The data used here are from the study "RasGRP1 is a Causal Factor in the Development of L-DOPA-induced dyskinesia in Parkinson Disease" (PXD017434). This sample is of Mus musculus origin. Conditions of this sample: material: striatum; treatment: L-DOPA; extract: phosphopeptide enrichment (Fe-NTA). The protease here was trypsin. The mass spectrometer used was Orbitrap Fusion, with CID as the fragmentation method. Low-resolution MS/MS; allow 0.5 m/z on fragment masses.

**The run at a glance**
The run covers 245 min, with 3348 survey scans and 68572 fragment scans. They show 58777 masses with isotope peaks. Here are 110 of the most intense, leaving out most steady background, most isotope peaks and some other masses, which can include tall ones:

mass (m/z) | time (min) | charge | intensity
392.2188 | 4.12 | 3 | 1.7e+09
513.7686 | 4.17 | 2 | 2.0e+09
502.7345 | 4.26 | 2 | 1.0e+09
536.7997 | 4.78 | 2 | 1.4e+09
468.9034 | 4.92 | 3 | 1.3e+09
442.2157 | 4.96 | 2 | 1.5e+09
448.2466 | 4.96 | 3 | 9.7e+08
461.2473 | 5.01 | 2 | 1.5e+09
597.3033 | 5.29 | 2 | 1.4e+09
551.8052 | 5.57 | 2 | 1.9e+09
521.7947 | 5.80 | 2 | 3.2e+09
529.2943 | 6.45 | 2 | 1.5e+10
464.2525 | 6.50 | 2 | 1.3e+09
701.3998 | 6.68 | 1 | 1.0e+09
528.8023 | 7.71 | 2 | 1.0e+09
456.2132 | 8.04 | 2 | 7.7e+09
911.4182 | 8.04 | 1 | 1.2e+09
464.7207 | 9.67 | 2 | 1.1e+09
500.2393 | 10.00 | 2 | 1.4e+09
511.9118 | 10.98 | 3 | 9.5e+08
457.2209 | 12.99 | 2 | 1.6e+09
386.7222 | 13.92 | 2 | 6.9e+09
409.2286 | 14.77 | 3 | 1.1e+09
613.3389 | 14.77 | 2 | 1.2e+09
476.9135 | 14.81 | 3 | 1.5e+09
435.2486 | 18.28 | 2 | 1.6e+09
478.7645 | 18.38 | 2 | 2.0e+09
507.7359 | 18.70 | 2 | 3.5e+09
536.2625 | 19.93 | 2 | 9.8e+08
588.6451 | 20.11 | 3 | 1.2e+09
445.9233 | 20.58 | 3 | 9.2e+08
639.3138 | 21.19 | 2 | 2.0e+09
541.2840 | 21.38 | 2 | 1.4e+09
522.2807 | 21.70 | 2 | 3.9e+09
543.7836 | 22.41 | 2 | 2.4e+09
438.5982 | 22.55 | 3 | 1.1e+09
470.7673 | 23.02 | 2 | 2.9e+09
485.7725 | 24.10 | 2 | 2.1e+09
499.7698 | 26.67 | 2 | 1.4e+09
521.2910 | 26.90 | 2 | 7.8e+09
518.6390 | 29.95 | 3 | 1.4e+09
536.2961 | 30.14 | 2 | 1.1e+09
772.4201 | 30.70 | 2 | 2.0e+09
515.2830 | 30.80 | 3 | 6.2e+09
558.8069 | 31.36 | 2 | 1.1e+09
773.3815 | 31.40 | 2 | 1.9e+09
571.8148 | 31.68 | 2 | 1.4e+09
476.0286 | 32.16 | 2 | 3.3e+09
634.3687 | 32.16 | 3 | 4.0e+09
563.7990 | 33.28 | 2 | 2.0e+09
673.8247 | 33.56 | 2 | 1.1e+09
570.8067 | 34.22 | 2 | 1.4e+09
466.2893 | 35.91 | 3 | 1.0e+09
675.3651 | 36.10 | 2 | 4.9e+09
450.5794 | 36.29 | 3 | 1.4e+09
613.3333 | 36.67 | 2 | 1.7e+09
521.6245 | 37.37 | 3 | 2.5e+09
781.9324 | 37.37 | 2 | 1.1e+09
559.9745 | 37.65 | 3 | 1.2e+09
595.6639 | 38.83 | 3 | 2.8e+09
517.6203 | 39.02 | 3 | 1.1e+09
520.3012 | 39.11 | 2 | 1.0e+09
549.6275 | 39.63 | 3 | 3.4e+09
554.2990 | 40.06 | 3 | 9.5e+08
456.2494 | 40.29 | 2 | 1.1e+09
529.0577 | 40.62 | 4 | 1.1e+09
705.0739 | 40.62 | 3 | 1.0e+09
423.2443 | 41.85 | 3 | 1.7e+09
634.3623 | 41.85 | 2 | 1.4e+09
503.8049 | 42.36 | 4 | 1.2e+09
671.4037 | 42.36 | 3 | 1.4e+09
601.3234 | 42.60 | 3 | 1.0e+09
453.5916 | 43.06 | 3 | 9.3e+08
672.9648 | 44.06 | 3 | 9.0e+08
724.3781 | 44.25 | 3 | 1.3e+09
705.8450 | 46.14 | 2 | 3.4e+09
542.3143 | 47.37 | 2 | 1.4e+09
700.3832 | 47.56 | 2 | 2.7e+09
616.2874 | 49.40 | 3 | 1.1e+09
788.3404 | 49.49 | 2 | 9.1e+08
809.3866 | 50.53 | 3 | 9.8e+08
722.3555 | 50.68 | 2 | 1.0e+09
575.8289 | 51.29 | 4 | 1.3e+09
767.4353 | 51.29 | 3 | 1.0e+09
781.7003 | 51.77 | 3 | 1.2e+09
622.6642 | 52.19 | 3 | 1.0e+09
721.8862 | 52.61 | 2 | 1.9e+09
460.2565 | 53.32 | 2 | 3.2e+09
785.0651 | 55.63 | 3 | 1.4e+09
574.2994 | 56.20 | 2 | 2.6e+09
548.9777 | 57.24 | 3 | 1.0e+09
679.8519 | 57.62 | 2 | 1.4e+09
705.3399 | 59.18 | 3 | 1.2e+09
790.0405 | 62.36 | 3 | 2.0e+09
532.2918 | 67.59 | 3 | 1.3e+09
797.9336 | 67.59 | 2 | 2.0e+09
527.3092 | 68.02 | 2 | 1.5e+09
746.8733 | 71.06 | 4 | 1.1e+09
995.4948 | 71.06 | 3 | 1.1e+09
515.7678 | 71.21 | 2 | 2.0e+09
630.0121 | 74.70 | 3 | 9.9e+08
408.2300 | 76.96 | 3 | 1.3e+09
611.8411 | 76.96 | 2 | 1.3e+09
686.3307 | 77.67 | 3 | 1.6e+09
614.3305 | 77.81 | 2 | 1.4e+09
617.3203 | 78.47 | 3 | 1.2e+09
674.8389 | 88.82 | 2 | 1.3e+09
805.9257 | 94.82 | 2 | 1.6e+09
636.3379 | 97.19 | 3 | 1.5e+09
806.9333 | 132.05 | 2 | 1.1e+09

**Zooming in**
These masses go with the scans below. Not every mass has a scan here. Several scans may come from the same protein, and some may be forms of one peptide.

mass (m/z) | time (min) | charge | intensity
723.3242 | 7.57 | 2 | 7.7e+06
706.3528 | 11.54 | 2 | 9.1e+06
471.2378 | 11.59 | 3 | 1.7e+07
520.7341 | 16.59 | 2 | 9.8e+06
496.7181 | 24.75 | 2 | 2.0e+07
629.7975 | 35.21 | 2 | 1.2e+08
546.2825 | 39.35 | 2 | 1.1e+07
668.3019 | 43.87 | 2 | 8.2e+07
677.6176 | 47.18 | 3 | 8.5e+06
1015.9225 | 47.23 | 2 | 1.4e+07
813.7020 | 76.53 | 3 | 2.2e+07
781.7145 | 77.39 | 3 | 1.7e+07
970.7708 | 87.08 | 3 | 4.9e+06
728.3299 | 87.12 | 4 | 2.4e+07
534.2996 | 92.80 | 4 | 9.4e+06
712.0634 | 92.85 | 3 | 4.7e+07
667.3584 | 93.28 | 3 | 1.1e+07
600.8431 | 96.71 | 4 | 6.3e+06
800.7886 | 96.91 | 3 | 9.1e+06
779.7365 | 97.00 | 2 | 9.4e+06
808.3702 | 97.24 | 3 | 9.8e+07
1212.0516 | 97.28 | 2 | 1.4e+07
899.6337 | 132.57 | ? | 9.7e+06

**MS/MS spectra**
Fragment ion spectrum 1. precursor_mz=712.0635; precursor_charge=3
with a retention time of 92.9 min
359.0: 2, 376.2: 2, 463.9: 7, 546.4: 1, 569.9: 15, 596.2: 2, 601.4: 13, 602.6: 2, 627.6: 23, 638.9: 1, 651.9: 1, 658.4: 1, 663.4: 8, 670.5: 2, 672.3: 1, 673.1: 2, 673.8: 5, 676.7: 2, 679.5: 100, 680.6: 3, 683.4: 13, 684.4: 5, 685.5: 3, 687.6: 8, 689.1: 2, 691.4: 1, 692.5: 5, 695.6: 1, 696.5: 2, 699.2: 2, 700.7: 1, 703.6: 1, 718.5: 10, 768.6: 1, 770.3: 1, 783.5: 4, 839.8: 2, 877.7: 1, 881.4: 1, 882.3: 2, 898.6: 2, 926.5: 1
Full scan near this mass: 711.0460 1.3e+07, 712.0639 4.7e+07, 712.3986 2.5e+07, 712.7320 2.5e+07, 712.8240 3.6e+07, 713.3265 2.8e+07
Leading candidate: [+229.1629]-EK[+229.1629]PLPDDIS[+79.9663]PQK[+229.1629] [confident, 99%]
Fragment annotation:
ion	m/z
precursor-H3PO4+++	679.5
b7++	627.6
b6++	569.9
y3	601.4
b9-H3PO4++	718.5
b4++	463.9
y5-H3PO4	783.5

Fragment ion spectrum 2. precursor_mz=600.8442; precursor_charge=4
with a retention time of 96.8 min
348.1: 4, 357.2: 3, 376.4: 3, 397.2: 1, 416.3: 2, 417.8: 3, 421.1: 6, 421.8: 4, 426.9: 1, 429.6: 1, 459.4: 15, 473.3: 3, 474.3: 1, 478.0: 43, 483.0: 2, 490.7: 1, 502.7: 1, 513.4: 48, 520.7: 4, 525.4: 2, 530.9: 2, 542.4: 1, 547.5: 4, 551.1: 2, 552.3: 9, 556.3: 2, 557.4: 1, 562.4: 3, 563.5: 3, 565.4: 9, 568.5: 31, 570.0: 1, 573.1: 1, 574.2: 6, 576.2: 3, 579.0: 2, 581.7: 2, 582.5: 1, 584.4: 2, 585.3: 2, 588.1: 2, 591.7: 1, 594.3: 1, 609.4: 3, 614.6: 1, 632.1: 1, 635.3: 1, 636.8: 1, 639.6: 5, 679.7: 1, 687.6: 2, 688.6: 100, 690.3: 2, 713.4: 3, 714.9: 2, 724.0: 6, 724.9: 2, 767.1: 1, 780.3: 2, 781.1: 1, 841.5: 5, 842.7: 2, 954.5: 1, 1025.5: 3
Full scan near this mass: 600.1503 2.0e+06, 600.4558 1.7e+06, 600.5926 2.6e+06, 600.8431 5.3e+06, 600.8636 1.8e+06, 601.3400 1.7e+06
Leading candidate: [+229.1629]-ADPTVQLAPS[+79.9663]PPK[+229.1629]SPK[+229.1629] [likely, 80%]; [+229.1629]-ADPTVQLAPSPPK[+229.1629]S[+79.9663]PK[+229.1629] [unlikely, 15%]
Fragment annotation, assuming the first:
ion	m/z
y8++	688.6
b8++ or b3	513.4
b7++	478.0
y4++ or y8+++	459.4
y9++	724.0
y8-H3PO4++	639.6
b6	841.5
y1	376.4
b5	713.4
y2	473.3
b8	1025.5

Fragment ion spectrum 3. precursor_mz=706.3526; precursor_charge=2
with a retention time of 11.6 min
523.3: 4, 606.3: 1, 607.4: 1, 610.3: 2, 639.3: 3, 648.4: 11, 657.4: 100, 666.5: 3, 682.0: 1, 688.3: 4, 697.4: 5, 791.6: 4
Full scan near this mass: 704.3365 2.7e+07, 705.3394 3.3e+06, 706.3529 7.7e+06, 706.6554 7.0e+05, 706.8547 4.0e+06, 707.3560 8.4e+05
Leading candidate: [+229.1629]-SHS[+79.9663]SPGSSK[+229.1629] [possible, 55%]; [+229.1629]-S[+79.9663]HSSPGSSK[+229.1629] [unlikely, 25%]; [+229.1629]-SHSS[+79.9663]PGSSK[+229.1629] [unlikely, 5%]
Fragment annotation, assuming the first:
ion	m/z
precursor-H3PO4++	657.4
precursor-H2O++	697.4
y6	791.6
b3-H3PO4	523.3
b4-H3PO4	610.3

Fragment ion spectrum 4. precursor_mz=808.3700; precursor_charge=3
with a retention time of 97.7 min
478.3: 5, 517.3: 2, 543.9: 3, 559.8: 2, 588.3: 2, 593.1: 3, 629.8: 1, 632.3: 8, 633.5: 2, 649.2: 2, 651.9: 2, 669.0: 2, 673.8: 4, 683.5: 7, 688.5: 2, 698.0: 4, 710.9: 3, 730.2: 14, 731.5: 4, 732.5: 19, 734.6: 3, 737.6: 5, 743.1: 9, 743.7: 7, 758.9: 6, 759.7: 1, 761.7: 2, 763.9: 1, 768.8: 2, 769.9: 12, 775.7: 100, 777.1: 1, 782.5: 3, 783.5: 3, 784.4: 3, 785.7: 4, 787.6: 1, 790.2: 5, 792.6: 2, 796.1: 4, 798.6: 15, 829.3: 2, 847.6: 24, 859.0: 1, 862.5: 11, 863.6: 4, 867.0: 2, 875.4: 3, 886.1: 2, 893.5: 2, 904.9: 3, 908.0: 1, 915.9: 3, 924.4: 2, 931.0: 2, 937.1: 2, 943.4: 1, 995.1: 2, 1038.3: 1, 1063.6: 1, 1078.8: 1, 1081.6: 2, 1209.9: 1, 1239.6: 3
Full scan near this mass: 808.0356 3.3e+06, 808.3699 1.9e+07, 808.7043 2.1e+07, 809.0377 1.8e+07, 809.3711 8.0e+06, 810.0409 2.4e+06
Leading candidate: [+229.1629]-S[+79.9663]MSDPK[+229.1629]PLS[+79.9663]PTADESSR [likely, 65%]; [+229.1629]-SMS[+79.9663]DPK[+229.1629]PLS[+79.9663]PTADESSR [unlikely, 35%]
Fragment annotation, assuming the first:
ion	m/z
precursor-H3PO4+++	775.7
y13++	847.6
b9-H3PO4++	732.5
y13-H3PO4++	798.6
b4	730.2
y8	862.5
b4-H3PO4	632.3
y4	478.3
b8++	698.0
y8 13C	863.6
b6-H3PO4++	543.9
y11	1239.6
b3-H3PO4	517.3
b4-H3PO4 13C	633.5

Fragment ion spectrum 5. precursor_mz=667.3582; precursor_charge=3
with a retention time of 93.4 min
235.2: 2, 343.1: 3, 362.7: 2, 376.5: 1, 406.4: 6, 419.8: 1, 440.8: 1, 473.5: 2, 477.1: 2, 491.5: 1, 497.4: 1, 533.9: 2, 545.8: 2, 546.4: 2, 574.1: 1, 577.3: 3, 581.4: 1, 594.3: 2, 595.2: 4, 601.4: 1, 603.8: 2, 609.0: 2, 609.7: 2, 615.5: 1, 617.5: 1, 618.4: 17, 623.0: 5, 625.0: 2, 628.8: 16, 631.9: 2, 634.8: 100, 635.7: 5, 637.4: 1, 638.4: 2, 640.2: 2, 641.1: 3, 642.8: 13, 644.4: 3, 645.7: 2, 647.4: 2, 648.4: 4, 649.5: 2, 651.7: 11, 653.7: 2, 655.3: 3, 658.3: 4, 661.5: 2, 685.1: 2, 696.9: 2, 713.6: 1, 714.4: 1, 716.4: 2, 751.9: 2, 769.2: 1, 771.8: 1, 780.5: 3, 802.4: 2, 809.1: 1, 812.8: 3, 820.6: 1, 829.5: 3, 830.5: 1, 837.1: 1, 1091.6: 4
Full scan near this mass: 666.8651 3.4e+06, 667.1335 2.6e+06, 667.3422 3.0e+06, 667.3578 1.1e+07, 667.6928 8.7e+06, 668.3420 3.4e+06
Leading candidate: [+229.1629]-LPSPTSPLS[+79.9663]PHSNK[+229.1629] [probable, 85%]; [+229.1629]-LPSPTS[+79.9663]PLSPHSNK[+229.1629] [unlikely, 5%]
Fragment annotation, assuming the first:
ion	m/z
precursor-H3PO4+++	634.8
y5++	406.4
b13++	812.8
y13++	829.5
y3	577.3
b1	343.1
y13-H3PO4++	780.5
y9++	638.4

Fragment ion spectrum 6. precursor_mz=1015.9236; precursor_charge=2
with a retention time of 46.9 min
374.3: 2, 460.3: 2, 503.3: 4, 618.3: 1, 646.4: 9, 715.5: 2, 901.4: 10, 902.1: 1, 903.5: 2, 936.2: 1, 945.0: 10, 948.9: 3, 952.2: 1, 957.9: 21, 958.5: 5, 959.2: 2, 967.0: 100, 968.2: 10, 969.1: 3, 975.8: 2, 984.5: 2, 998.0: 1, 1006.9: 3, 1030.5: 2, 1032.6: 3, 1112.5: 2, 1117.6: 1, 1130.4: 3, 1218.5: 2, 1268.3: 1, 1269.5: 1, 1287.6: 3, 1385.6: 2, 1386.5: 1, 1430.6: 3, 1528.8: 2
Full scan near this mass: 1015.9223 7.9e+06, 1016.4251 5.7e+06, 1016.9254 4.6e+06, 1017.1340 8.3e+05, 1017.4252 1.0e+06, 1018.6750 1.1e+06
Leading candidate: [+229.1629]-TEADS[+79.9663]TSEGPEDEAQR [probable, 95%]
Fragment annotation:
ion	m/z
precursor-H3PO4++	967.0
y8	901.4
b4	646.4
y4	503.3
b8-H3PO4	1032.6
precursor-H2O++	1006.9
y12-H3PO4	1287.6
b8	1130.4
b12-H3PO4	1430.6
b7-H3PO4	903.5
y11	1218.5
b12	1528.8
b5-H3PO4	715.5
b2	460.3
y3	374.3

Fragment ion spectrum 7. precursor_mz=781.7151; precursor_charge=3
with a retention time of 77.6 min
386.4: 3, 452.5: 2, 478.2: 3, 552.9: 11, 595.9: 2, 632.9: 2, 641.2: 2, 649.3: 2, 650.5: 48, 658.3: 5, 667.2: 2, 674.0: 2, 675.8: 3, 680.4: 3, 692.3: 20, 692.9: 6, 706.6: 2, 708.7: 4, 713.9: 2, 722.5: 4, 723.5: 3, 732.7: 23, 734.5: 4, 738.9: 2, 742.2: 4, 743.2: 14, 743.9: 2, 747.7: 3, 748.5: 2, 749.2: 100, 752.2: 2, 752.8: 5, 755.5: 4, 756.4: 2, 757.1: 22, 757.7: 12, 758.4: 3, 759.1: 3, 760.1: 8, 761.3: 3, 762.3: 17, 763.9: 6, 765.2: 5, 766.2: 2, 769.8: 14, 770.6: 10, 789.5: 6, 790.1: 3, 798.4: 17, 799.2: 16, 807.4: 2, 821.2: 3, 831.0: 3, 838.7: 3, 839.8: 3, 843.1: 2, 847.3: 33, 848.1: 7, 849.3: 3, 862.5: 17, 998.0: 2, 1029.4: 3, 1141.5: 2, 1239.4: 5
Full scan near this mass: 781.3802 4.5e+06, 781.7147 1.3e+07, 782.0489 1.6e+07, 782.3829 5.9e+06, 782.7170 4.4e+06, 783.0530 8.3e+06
Leading candidate: [+229.1629]-SMSDPK[+229.1629]PLS[+79.9663]PTADESSR [confident, 98%]
Fragment annotation:
ion	m/z
precursor-H3PO4+++	749.2
b4	650.5
y13++	847.3
b9-H2O++	732.7
b9-H3PO4++	692.3
y8	862.5
b6++	552.9
y7	765.2
y11	1239.4
y4	478.2
y9	1029.4
y7 13C	766.2
y11-H3PO4	1141.5

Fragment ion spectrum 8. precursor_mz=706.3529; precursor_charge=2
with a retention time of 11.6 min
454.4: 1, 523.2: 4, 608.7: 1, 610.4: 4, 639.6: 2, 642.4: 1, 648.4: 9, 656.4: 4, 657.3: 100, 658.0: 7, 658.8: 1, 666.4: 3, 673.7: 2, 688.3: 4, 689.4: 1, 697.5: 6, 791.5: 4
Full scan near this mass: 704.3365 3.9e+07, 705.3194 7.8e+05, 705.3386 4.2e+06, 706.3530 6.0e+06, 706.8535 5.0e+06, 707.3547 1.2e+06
Leading candidate: [+229.1629]-SHS[+79.9663]SPGSSK[+229.1629] [likely, 70%]; [+229.1629]-SHSS[+79.9663]PGSSK[+229.1629] [unlikely, 10%]; [+229.1629]-S[+79.9663]HSSPGSSK[+229.1629] [unlikely, 5%]; something unlisted [unlikely, 15%]
Fragment annotation, assuming the first:
ion	m/z
precursor-H3PO4++	657.3
precursor-H2O++	697.5
b3-H3PO4	523.2
b4-H3PO4	610.4
y6	791.5

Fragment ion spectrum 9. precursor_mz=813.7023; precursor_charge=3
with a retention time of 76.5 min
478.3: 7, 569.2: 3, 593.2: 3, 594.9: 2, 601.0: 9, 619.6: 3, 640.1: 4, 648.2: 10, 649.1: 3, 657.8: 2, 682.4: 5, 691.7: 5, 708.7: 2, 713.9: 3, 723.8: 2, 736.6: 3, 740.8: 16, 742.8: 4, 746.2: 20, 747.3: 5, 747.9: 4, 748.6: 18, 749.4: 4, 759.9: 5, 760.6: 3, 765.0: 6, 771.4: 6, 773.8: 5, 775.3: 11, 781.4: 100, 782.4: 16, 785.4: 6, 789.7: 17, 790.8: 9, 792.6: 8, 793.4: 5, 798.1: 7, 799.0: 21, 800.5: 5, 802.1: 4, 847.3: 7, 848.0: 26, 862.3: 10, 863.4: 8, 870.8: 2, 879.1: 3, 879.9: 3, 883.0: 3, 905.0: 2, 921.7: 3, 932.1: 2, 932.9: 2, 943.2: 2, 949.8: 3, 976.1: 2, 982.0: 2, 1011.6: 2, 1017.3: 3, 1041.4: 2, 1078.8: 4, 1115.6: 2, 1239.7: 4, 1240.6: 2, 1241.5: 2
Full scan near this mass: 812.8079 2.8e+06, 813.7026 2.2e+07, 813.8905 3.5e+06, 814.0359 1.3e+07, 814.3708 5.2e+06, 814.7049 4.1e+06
Compared with scan 7, this peptide measures about 95.96 Da heavier. Recurring here: that scan's y4 and y8. Shifted by that mass, divided by the ion's charge: scan 7's b4 to 746.2, b6++ to 601.0.
Leading candidate: [+229.1629]-S[+79.9663]M[+15.9949]SDPK[+229.1629]PLS[+79.9663]PTADESSR [likely, 65%]; [+229.1629]-SM[+15.9949]S[+79.9663]DPK[+229.1629]PLS[+79.9663]PTADESSR [unlikely, 35%]
Fragment annotation, assuming the first:
ion	m/z
precursor-H3PO4+++	781.4
y12++	799.0
b4	746.2
b9++	789.7
b9-H3PO4++	740.8
b4-H3PO4	648.2
y8	862.3
b6++	601.0
y4	478.3
b4-H3PO4 13C	649.1
y5	593.2
y14++	905.0

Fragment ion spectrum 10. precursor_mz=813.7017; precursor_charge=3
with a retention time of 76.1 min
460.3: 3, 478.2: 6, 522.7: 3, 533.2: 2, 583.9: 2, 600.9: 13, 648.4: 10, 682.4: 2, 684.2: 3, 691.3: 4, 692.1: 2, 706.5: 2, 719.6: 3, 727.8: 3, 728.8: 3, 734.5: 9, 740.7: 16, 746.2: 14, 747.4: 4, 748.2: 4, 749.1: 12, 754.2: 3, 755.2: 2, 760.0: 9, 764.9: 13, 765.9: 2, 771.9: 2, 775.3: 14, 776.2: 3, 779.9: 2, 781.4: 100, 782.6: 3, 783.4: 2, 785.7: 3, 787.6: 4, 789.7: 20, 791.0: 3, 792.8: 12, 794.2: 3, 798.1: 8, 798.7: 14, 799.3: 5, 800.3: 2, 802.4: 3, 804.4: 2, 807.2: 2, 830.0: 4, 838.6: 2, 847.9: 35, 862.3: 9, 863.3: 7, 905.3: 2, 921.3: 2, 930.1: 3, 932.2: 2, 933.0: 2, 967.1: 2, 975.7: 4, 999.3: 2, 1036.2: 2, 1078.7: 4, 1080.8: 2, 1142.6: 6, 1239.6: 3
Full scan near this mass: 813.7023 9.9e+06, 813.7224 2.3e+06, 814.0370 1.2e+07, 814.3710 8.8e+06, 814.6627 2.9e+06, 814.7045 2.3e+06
Against scan 7, this peptide measures about 95.96 Da heavier. Recurring here: that scan's y4, y8 and y11. Shifted by that mass, divided by the ion's charge: that scan's b4 to 746.2, b6++ to 600.9.
Leading candidate: [+229.1629]-S[+79.9663]M[+15.9949]SDPK[+229.1629]PLS[+79.9663]PTADESSR [likely, 70%]; [+229.1629]-SM[+15.9949]S[+79.9663]DPK[+229.1629]PLS[+79.9663]PTADESSR [unlikely, 25%]
Fragment annotation, assuming the first:
ion	m/z
precursor-H3PO4+++	781.4
y13++	847.9
b9++ or y12-H2O++	789.7
b9-H3PO4++	740.7
b4	746.2
y13-H3PO4++ or y12++	798.7
b6++	600.9
y8	862.3
y10	1142.6
y4	478.2
b4 13C	747.4
y10-H3PO4++	522.7
y11	1239.6
b3-H3PO4	533.2

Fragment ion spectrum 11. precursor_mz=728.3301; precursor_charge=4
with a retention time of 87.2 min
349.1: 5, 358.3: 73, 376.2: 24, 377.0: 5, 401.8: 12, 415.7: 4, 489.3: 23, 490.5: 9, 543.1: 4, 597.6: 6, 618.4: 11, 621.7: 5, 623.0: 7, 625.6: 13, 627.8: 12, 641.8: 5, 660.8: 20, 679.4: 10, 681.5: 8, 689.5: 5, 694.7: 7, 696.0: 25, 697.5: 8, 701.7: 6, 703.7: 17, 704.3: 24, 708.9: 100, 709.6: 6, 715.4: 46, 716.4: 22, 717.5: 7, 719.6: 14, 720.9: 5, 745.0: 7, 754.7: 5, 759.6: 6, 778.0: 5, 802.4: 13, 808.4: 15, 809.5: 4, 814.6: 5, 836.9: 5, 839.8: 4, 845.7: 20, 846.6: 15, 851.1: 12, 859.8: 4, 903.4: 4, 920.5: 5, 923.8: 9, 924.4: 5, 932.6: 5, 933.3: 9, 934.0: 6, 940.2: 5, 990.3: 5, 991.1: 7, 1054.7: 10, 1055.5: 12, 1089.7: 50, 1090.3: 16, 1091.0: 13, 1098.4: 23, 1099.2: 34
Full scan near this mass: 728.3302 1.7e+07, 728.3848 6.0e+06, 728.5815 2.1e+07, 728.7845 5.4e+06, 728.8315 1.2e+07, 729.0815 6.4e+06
Leading candidate: [+229.1629]-RHSWHDEDDET[+79.9663]FDESPELK[+229.1629] [probable, 85%]; [+229.1629]-RHSWHDEDDETFDES[+79.9663]PELK[+229.1629] [unlikely, 10%]
Fragment annotation, assuming the first:
ion	m/z
b15-H2O++	1089.7
y4	715.4
y1	376.2
y2	489.3
b15++ or b16-H3PO4++	1098.4
y4 13C	716.4
b13+++	660.8
y5	802.4
y5++	401.8
y3	618.4
b5 or b12++	933.3
y2 13C	490.5
y4-H2O	697.5
b13++	990.3

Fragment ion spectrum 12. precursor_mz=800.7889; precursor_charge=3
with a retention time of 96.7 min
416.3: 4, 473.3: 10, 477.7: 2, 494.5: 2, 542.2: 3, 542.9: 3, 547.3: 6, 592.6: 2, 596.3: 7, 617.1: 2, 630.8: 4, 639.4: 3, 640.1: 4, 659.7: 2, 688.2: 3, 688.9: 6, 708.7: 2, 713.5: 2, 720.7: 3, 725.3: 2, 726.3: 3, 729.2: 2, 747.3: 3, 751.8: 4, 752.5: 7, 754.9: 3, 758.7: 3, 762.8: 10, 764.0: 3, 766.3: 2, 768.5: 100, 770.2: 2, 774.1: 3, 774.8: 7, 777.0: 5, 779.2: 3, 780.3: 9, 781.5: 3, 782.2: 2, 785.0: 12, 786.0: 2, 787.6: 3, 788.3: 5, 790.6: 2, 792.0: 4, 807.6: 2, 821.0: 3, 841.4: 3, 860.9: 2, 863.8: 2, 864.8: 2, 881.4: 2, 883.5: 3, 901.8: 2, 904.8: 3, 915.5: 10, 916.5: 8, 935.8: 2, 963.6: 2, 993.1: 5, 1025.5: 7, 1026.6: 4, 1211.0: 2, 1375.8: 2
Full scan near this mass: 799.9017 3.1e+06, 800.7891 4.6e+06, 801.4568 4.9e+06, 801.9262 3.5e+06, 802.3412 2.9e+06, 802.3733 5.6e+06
Leading candidate: [+229.1629]-ADPTVQLAPSPPK[+229.1629]S[+79.9663]PK[+229.1629] [probable, 95%]
Fragment annotation:
ion	m/z
precursor-H3PO4+++	768.5
b14-H3PO4++	915.5
y2	473.3
y10++	780.3
b8	1025.5
y6-H3PO4++	547.3
y14++	993.1
b8 13C	1026.6
b2	416.3
b6	841.4
y8-H3PO4++	639.4
b5	713.5
y8	1375.8

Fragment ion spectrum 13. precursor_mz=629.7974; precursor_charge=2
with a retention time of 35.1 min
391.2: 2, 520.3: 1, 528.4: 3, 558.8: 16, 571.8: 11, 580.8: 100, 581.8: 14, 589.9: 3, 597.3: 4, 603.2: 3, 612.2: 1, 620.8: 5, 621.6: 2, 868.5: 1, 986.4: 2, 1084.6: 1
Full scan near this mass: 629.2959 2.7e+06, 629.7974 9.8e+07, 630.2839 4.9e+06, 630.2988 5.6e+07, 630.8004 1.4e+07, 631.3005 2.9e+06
Leading candidate: [+229.1629]-QTS[+79.9663]IETDR [possible, 60%]; [+229.1629]-QT[+79.9663]SIETDR [possible, 40%]
Fragment annotation, assuming the first:
ion	m/z
precursor-H3PO4++	580.8
precursor-H2O++	620.8
b3-H3PO4	528.4
y3	391.2
b7-H3PO4	986.4
b7	1084.6
b5	868.5

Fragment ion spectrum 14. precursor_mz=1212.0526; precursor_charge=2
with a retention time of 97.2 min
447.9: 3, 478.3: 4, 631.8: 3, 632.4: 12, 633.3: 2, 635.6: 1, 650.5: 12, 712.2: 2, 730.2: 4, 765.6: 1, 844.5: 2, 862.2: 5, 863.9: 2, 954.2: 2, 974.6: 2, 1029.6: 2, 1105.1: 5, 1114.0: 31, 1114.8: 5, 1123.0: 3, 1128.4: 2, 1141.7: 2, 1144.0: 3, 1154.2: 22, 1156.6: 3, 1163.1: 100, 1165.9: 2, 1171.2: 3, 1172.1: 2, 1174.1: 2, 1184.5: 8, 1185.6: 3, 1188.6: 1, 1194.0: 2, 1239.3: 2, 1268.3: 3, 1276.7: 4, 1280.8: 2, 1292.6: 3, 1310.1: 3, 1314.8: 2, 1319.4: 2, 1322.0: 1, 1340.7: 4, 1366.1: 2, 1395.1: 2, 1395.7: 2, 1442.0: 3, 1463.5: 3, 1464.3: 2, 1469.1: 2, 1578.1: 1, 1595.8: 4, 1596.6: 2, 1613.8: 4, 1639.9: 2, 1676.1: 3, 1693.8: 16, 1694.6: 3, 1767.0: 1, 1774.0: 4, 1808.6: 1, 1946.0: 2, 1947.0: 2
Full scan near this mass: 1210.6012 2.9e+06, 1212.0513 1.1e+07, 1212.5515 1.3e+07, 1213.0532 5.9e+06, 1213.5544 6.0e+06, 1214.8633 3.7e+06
Against scan 7, the neutral mass is about 79.97 Da heavier. The peaks in common include scan 7's y4 and y8. Moved by the same mass: that scan's b4 to 730.2.
Leading candidate: [+229.1629]-S[+79.9663]MSDPK[+229.1629]PLS[+79.9663]PTADESSR [possible, 60%]; [+229.1629]-SMS[+79.9663]DPK[+229.1629]PLS[+79.9663]PTADESSR [unlikely, 35%]
Fragment annotation, assuming the first:
ion	m/z
precursor-H3PO4++	1163.1
y13	1693.8
b4-H3PO4	632.4
b6	1184.5
y8	862.2
y13-H3PO4	1595.8
b4	730.2
y4	478.3
a6	1156.6
b9-H3PO4	1463.5
b6 13C	1185.6
y13-H3PO4 13C	1596.6
b4-H2O	712.2
b4-H3PO4 13C	633.3
b9-H3PO4 13C	1464.3

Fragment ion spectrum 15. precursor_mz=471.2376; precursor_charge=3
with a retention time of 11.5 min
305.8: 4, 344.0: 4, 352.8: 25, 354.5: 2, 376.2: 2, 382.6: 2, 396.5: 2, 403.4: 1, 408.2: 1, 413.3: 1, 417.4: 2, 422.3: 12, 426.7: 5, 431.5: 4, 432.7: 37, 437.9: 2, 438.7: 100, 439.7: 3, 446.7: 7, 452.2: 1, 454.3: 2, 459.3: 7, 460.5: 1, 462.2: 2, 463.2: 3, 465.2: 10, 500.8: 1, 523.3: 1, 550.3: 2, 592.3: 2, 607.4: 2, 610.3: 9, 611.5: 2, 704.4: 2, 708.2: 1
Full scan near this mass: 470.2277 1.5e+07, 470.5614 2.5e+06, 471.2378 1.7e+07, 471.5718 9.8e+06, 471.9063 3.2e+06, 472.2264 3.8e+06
Leading candidate: [+229.1629]-SHSS[+79.9663]PGSSK[+229.1629] [unlikely, 35%]; [+229.1629]-SHS[+79.9663]SPGSSK[+229.1629] [unlikely, 35%]; [+229.1629]-S[+79.9663]HSSPGSSK[+229.1629] [unlikely, 25%]
Fragment annotation, assuming the first:
ion	m/z
precursor-H3PO4+++	438.7
y5++	352.8
precursor-H2O+++	465.2
b4-H3PO4	610.3
b7-H3PO4++	426.7
b4-H3PO4++	305.8
y2	463.2
y4	607.4
y5	704.4
b2	454.3
b4-H3PO4 13C	611.5

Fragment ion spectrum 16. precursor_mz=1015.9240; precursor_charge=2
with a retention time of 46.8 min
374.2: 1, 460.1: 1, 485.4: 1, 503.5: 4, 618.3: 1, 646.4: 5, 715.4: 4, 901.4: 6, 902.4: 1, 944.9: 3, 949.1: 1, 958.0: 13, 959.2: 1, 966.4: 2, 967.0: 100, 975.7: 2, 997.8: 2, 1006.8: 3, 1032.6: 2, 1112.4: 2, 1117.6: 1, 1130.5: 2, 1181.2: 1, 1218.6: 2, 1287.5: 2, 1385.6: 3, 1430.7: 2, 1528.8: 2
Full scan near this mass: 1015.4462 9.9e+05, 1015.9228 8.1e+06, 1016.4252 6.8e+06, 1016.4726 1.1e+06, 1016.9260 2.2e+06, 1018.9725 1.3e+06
Same precursor as scan 6 and at about the same time. Shared peaks include scan 6's b4, b8, b12, y3, y8 and y11.
Leading candidate: [+229.1629]-TEADS[+79.9663]TSEGPEDEAQR [confident, 98%]
Fragment annotation:
ion	m/z
precursor-H3PO4++	967.0
y8	901.4
b4	646.4
b5-H3PO4	715.4
precursor-H2O++	1006.8
b8	1130.5
b12	1528.8
b8-H2O	1112.4
y12-H3PO4	1287.5
y11	1218.6
b8-H3PO4	1032.6
b12-H3PO4	1430.7
y3	374.2
y8 13C	902.4

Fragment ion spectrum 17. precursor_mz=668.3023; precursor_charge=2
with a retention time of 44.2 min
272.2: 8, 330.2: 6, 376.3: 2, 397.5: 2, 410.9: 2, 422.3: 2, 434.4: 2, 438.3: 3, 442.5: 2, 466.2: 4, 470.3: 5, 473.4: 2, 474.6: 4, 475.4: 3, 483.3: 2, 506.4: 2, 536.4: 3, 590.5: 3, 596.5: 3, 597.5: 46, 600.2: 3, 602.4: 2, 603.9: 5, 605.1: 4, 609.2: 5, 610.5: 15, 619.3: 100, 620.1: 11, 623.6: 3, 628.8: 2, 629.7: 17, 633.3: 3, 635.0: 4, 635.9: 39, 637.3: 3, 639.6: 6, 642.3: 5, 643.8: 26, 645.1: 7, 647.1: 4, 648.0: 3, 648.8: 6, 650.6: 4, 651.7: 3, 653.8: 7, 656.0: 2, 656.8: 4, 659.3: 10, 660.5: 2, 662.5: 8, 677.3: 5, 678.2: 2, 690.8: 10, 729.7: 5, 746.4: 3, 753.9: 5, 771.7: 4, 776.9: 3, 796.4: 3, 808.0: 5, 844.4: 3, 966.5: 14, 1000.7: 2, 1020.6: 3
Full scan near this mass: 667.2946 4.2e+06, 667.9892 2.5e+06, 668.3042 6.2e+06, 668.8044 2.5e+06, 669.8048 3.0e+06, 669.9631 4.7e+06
Leading candidate: [+229.1629]-YMSGQTS[+79.9663]PR [likely, 70%]; [+229.1629]-YMS[+79.9663]GQTSPR [unlikely, 10%]; [+229.1629]-YMSGQT[+79.9663]SPR [unlikely, 5%]; something unlisted [unlikely, 15%]
Fragment annotation, assuming the first:
ion	m/z
precursor-H3PO4++	619.3
b7-H3PO4	966.5
precursor-H2O++	659.3
y2	272.2
b5	796.4
b2-H2O	506.4

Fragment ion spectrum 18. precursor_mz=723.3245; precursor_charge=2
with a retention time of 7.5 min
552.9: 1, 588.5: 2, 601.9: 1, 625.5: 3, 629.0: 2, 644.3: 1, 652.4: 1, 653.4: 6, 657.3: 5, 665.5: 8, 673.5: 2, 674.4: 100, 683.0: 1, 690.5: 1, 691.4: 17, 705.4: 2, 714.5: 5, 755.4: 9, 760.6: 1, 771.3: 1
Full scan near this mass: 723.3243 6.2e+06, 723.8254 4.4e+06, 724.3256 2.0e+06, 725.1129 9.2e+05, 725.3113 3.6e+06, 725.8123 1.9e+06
Leading candidate: [+229.1629]-GTSTDS[+79.9663]PC[+57.0215]RR [possible, 60%]; something unlisted [possible, 40%]
Fragment annotation:
ion	m/z
precursor-H3PO4++	674.4
b5	691.4
y5	755.4
precursor-H2O++	714.5
y5-H3PO4	657.3
b5-H2O	673.5

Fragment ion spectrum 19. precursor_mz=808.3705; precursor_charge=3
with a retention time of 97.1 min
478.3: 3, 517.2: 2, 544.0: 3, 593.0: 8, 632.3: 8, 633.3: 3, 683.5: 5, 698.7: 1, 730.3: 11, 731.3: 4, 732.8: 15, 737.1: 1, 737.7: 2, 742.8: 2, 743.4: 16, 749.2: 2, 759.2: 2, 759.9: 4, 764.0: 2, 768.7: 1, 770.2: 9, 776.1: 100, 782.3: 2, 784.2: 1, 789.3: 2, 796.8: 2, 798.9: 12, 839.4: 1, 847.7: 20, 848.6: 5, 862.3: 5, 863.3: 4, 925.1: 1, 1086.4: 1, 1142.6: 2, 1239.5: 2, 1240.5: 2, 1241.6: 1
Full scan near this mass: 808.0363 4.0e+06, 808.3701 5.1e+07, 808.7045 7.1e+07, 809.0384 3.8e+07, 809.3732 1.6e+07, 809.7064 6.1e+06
Compared with scan 7, this peptide measures about 79.97 Da heavier. The peaks in common include that scan's y4, y8, y11 and y13++. Moved by the same mass: that scan's b4 to 730.3.
Leading candidate: [+229.1629]-S[+79.9663]MSDPK[+229.1629]PLS[+79.9663]PTADESSR [likely, 65%]; [+229.1629]-SMS[+79.9663]DPK[+229.1629]PLS[+79.9663]PTADESSR [unlikely, 30%]
Fragment annotation, assuming the first:
ion	m/z
precursor-H3PO4+++	776.1
y13++	847.7
b9-H3PO4++	732.8
y12++	798.9
b4	730.3
b6++ or y5	593.0
b4-H3PO4	632.3
y8	862.3
b4 13C	731.3
b6-H3PO4++	544.0
b4-H3PO4 13C	633.3
y4	478.3
y11	1239.5
y11 13C	1240.5

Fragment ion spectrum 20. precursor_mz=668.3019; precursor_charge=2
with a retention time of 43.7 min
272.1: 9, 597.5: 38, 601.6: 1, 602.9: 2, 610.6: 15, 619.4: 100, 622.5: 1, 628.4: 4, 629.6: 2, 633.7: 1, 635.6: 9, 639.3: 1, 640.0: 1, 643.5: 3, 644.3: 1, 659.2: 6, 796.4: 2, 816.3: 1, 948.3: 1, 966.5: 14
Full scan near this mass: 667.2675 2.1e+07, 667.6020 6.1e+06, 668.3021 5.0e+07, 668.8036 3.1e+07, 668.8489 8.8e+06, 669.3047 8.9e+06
Leading candidate: [+229.1629]-YMSGQTS[+79.9663]PR [likely, 80%]; [+229.1629]-YMSGQT[+79.9663]SPR [unlikely, 5%]; something unlisted [unlikely, 15%]
Fragment annotation, assuming the first:
ion	m/z
precursor-H3PO4++	619.4
b7-H3PO4	966.5
y2	272.1
precursor-H2O++	659.2
b5	796.4

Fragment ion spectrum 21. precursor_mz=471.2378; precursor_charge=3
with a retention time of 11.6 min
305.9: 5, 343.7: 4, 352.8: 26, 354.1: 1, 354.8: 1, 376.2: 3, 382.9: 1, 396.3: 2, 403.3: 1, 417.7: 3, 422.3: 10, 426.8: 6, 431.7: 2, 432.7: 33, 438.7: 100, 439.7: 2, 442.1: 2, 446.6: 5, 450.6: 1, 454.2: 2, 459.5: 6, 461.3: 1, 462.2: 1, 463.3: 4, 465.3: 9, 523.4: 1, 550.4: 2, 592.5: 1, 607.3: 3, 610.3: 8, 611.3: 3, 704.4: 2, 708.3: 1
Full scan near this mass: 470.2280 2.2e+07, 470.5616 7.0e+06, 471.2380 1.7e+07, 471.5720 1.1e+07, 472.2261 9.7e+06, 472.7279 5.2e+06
Leading candidate: [+229.1629]-S[+79.9663]HSSPGSSK[+229.1629] [possible, 40%]; [+229.1629]-SHS[+79.9663]SPGSSK[+229.1629] [possible, 40%]; [+229.1629]-SHSS[+79.9663]PGSSK[+229.1629] [unlikely, 20%]
Fragment annotation, assuming the first:
ion	m/z
precursor-H3PO4+++	438.7
y5++	352.8
precursor-H2O+++	465.3
b4-H3PO4	610.3
b4-H3PO4++	305.9
y5-H2O++	343.7
y2	463.3
y4	607.3
b4-H3PO4 13C	611.3
y1	376.2
b6++	431.7
y6++	396.3
y3	550.4
y5	704.4
b4	708.3

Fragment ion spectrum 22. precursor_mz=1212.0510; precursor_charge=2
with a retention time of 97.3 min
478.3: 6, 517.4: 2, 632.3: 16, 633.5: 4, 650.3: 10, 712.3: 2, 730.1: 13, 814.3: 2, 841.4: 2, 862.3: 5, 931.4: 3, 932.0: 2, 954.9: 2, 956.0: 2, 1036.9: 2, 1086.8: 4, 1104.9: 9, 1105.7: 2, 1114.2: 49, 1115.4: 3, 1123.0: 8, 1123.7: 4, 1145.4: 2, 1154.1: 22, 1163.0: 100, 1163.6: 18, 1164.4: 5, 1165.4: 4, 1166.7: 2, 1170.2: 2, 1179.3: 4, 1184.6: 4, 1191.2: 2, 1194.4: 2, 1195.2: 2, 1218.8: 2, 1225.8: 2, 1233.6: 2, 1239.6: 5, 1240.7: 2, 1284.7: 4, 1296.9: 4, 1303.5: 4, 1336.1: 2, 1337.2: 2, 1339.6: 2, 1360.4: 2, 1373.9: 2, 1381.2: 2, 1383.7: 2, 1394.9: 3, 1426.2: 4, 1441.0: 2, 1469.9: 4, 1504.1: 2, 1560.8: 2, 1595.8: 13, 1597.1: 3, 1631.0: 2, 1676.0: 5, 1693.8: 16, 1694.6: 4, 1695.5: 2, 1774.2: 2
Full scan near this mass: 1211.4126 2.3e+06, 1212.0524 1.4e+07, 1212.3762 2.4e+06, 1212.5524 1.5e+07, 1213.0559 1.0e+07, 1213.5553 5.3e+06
Relative to scan 7, this peptide measures about 79.96 Da heavier. The peaks in common include that scan's y4, y8 and y11. Moved by the same mass: scan 7's b4 to 730.1.
Leading candidate: [+229.1629]-S[+79.9663]MSDPK[+229.1629]PLS[+79.9663]PTADESSR [likely, 70%]; [+229.1629]-SMS[+79.9663]DPK[+229.1629]PLS[+79.9663]PTADESSR [unlikely, 20%]; [+229.1629]-S[+79.9663]MSDPK[+229.1629]PLSPT[+79.9663]ADESSR [unlikely, 5%]
Fragment annotation, assuming the first:
ion	m/z
precursor-H3PO4++	1163.0
b4-H3PO4	632.3
y13	1693.8
b4	730.1
y13-H3PO4	1595.8
y4	478.3
y11	1239.6
y8	862.3
y13-H2O	1676.0
b6-H3PO4	1086.8
b8-H3PO4	1296.9
b6	1184.6
y9-H3PO4	931.4
b8	1394.9
b10-H3PO4	1560.8
b3-H3PO4	517.4
b4-H2O	712.3
y11 13C	1240.7

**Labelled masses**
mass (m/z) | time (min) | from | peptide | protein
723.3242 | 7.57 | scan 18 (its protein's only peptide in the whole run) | [+229.1629]-GTSTDS[+79.9663]PC[+57.0215]RR (uncertain) | Mapk8ip1, if the peptide is right (rests on one peptide)
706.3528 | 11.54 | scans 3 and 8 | [+229.1629]-SHS[+79.9663]SPGSSK[+229.1629] (site uncertain) | Pclo
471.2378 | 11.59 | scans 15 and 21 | [+229.1629]-S[+79.9663]HSSPGSSK[+229.1629] (site uncertain) | Pclo
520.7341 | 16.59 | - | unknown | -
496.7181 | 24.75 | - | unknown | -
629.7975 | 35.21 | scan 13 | [+229.1629]-QTS[+79.9663]IETDR (site uncertain) | Rabgef1
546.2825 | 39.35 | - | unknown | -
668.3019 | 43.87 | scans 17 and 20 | [+229.1629]-YMSGQTS[+79.9663]PR (site uncertain) | Rabgef1
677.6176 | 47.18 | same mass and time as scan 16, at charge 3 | [+229.1629]-TEADS[+79.9663]TSEGPEDEAQR | Inf2
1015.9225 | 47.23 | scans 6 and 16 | [+229.1629]-TEADS[+79.9663]TSEGPEDEAQR | Inf2
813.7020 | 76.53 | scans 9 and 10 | [+229.1629]-S[+79.9663]M[+15.9949]SDPK[+229.1629]PLS[+79.9663]PTADESSR (site uncertain) | Pclo
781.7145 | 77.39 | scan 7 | [+229.1629]-SMSDPK[+229.1629]PLS[+79.9663]PTADESSR | Pclo
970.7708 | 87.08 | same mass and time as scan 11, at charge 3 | [+229.1629]-RHSWHDEDDET[+79.9663]FDESPELK[+229.1629] (site uncertain) | Pclo
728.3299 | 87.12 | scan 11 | [+229.1629]-RHSWHDEDDET[+79.9663]FDESPELK[+229.1629] (site uncertain) | Pclo
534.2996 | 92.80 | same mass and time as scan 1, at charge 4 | [+229.1629]-EK[+229.1629]PLPDDIS[+79.9663]PQK[+229.1629] | Pclo
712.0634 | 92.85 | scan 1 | [+229.1629]-EK[+229.1629]PLPDDIS[+79.9663]PQK[+229.1629] | Pclo
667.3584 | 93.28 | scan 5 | [+229.1629]-LPSPTSPLS[+79.9663]PHSNK[+229.1629] (site uncertain) | Pclo
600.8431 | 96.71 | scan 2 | [+229.1629]-ADPTVQLAPS[+79.9663]PPK[+229.1629]SPK[+229.1629] (site uncertain) | Pclo
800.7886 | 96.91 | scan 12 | [+229.1629]-ADPTVQLAPSPPK[+229.1629]S[+79.9663]PK[+229.1629] | Pclo
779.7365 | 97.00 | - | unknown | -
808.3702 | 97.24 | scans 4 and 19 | [+229.1629]-S[+79.9663]MSDPK[+229.1629]PLS[+79.9663]PTADESSR (site uncertain) | Pclo
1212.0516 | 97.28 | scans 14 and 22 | [+229.1629]-S[+79.9663]MSDPK[+229.1629]PLS[+79.9663]PTADESSR (site uncertain) | Pclo
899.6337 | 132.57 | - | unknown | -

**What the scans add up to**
- Scans 1, 2, 3, 4, 5, 7, 8, 9, 10, 11, 12, 14, 15, 19, 21 and 22: 6 peptides of Protein piccolo (Pclo, Q9QYX7). These scans cover residues 1561-1579, 2487-2500, 3536-3551, 3574-3585, 3608-3624 and 4803-4811 of its 5068 residues.
- Scans 13, 17 and 20: 2 peptides of Rab5 GDP/GTP exchange factor (Rabgef1, Q9JM13). These scans cover residues 130-137 and 384-392 of its 491 residues.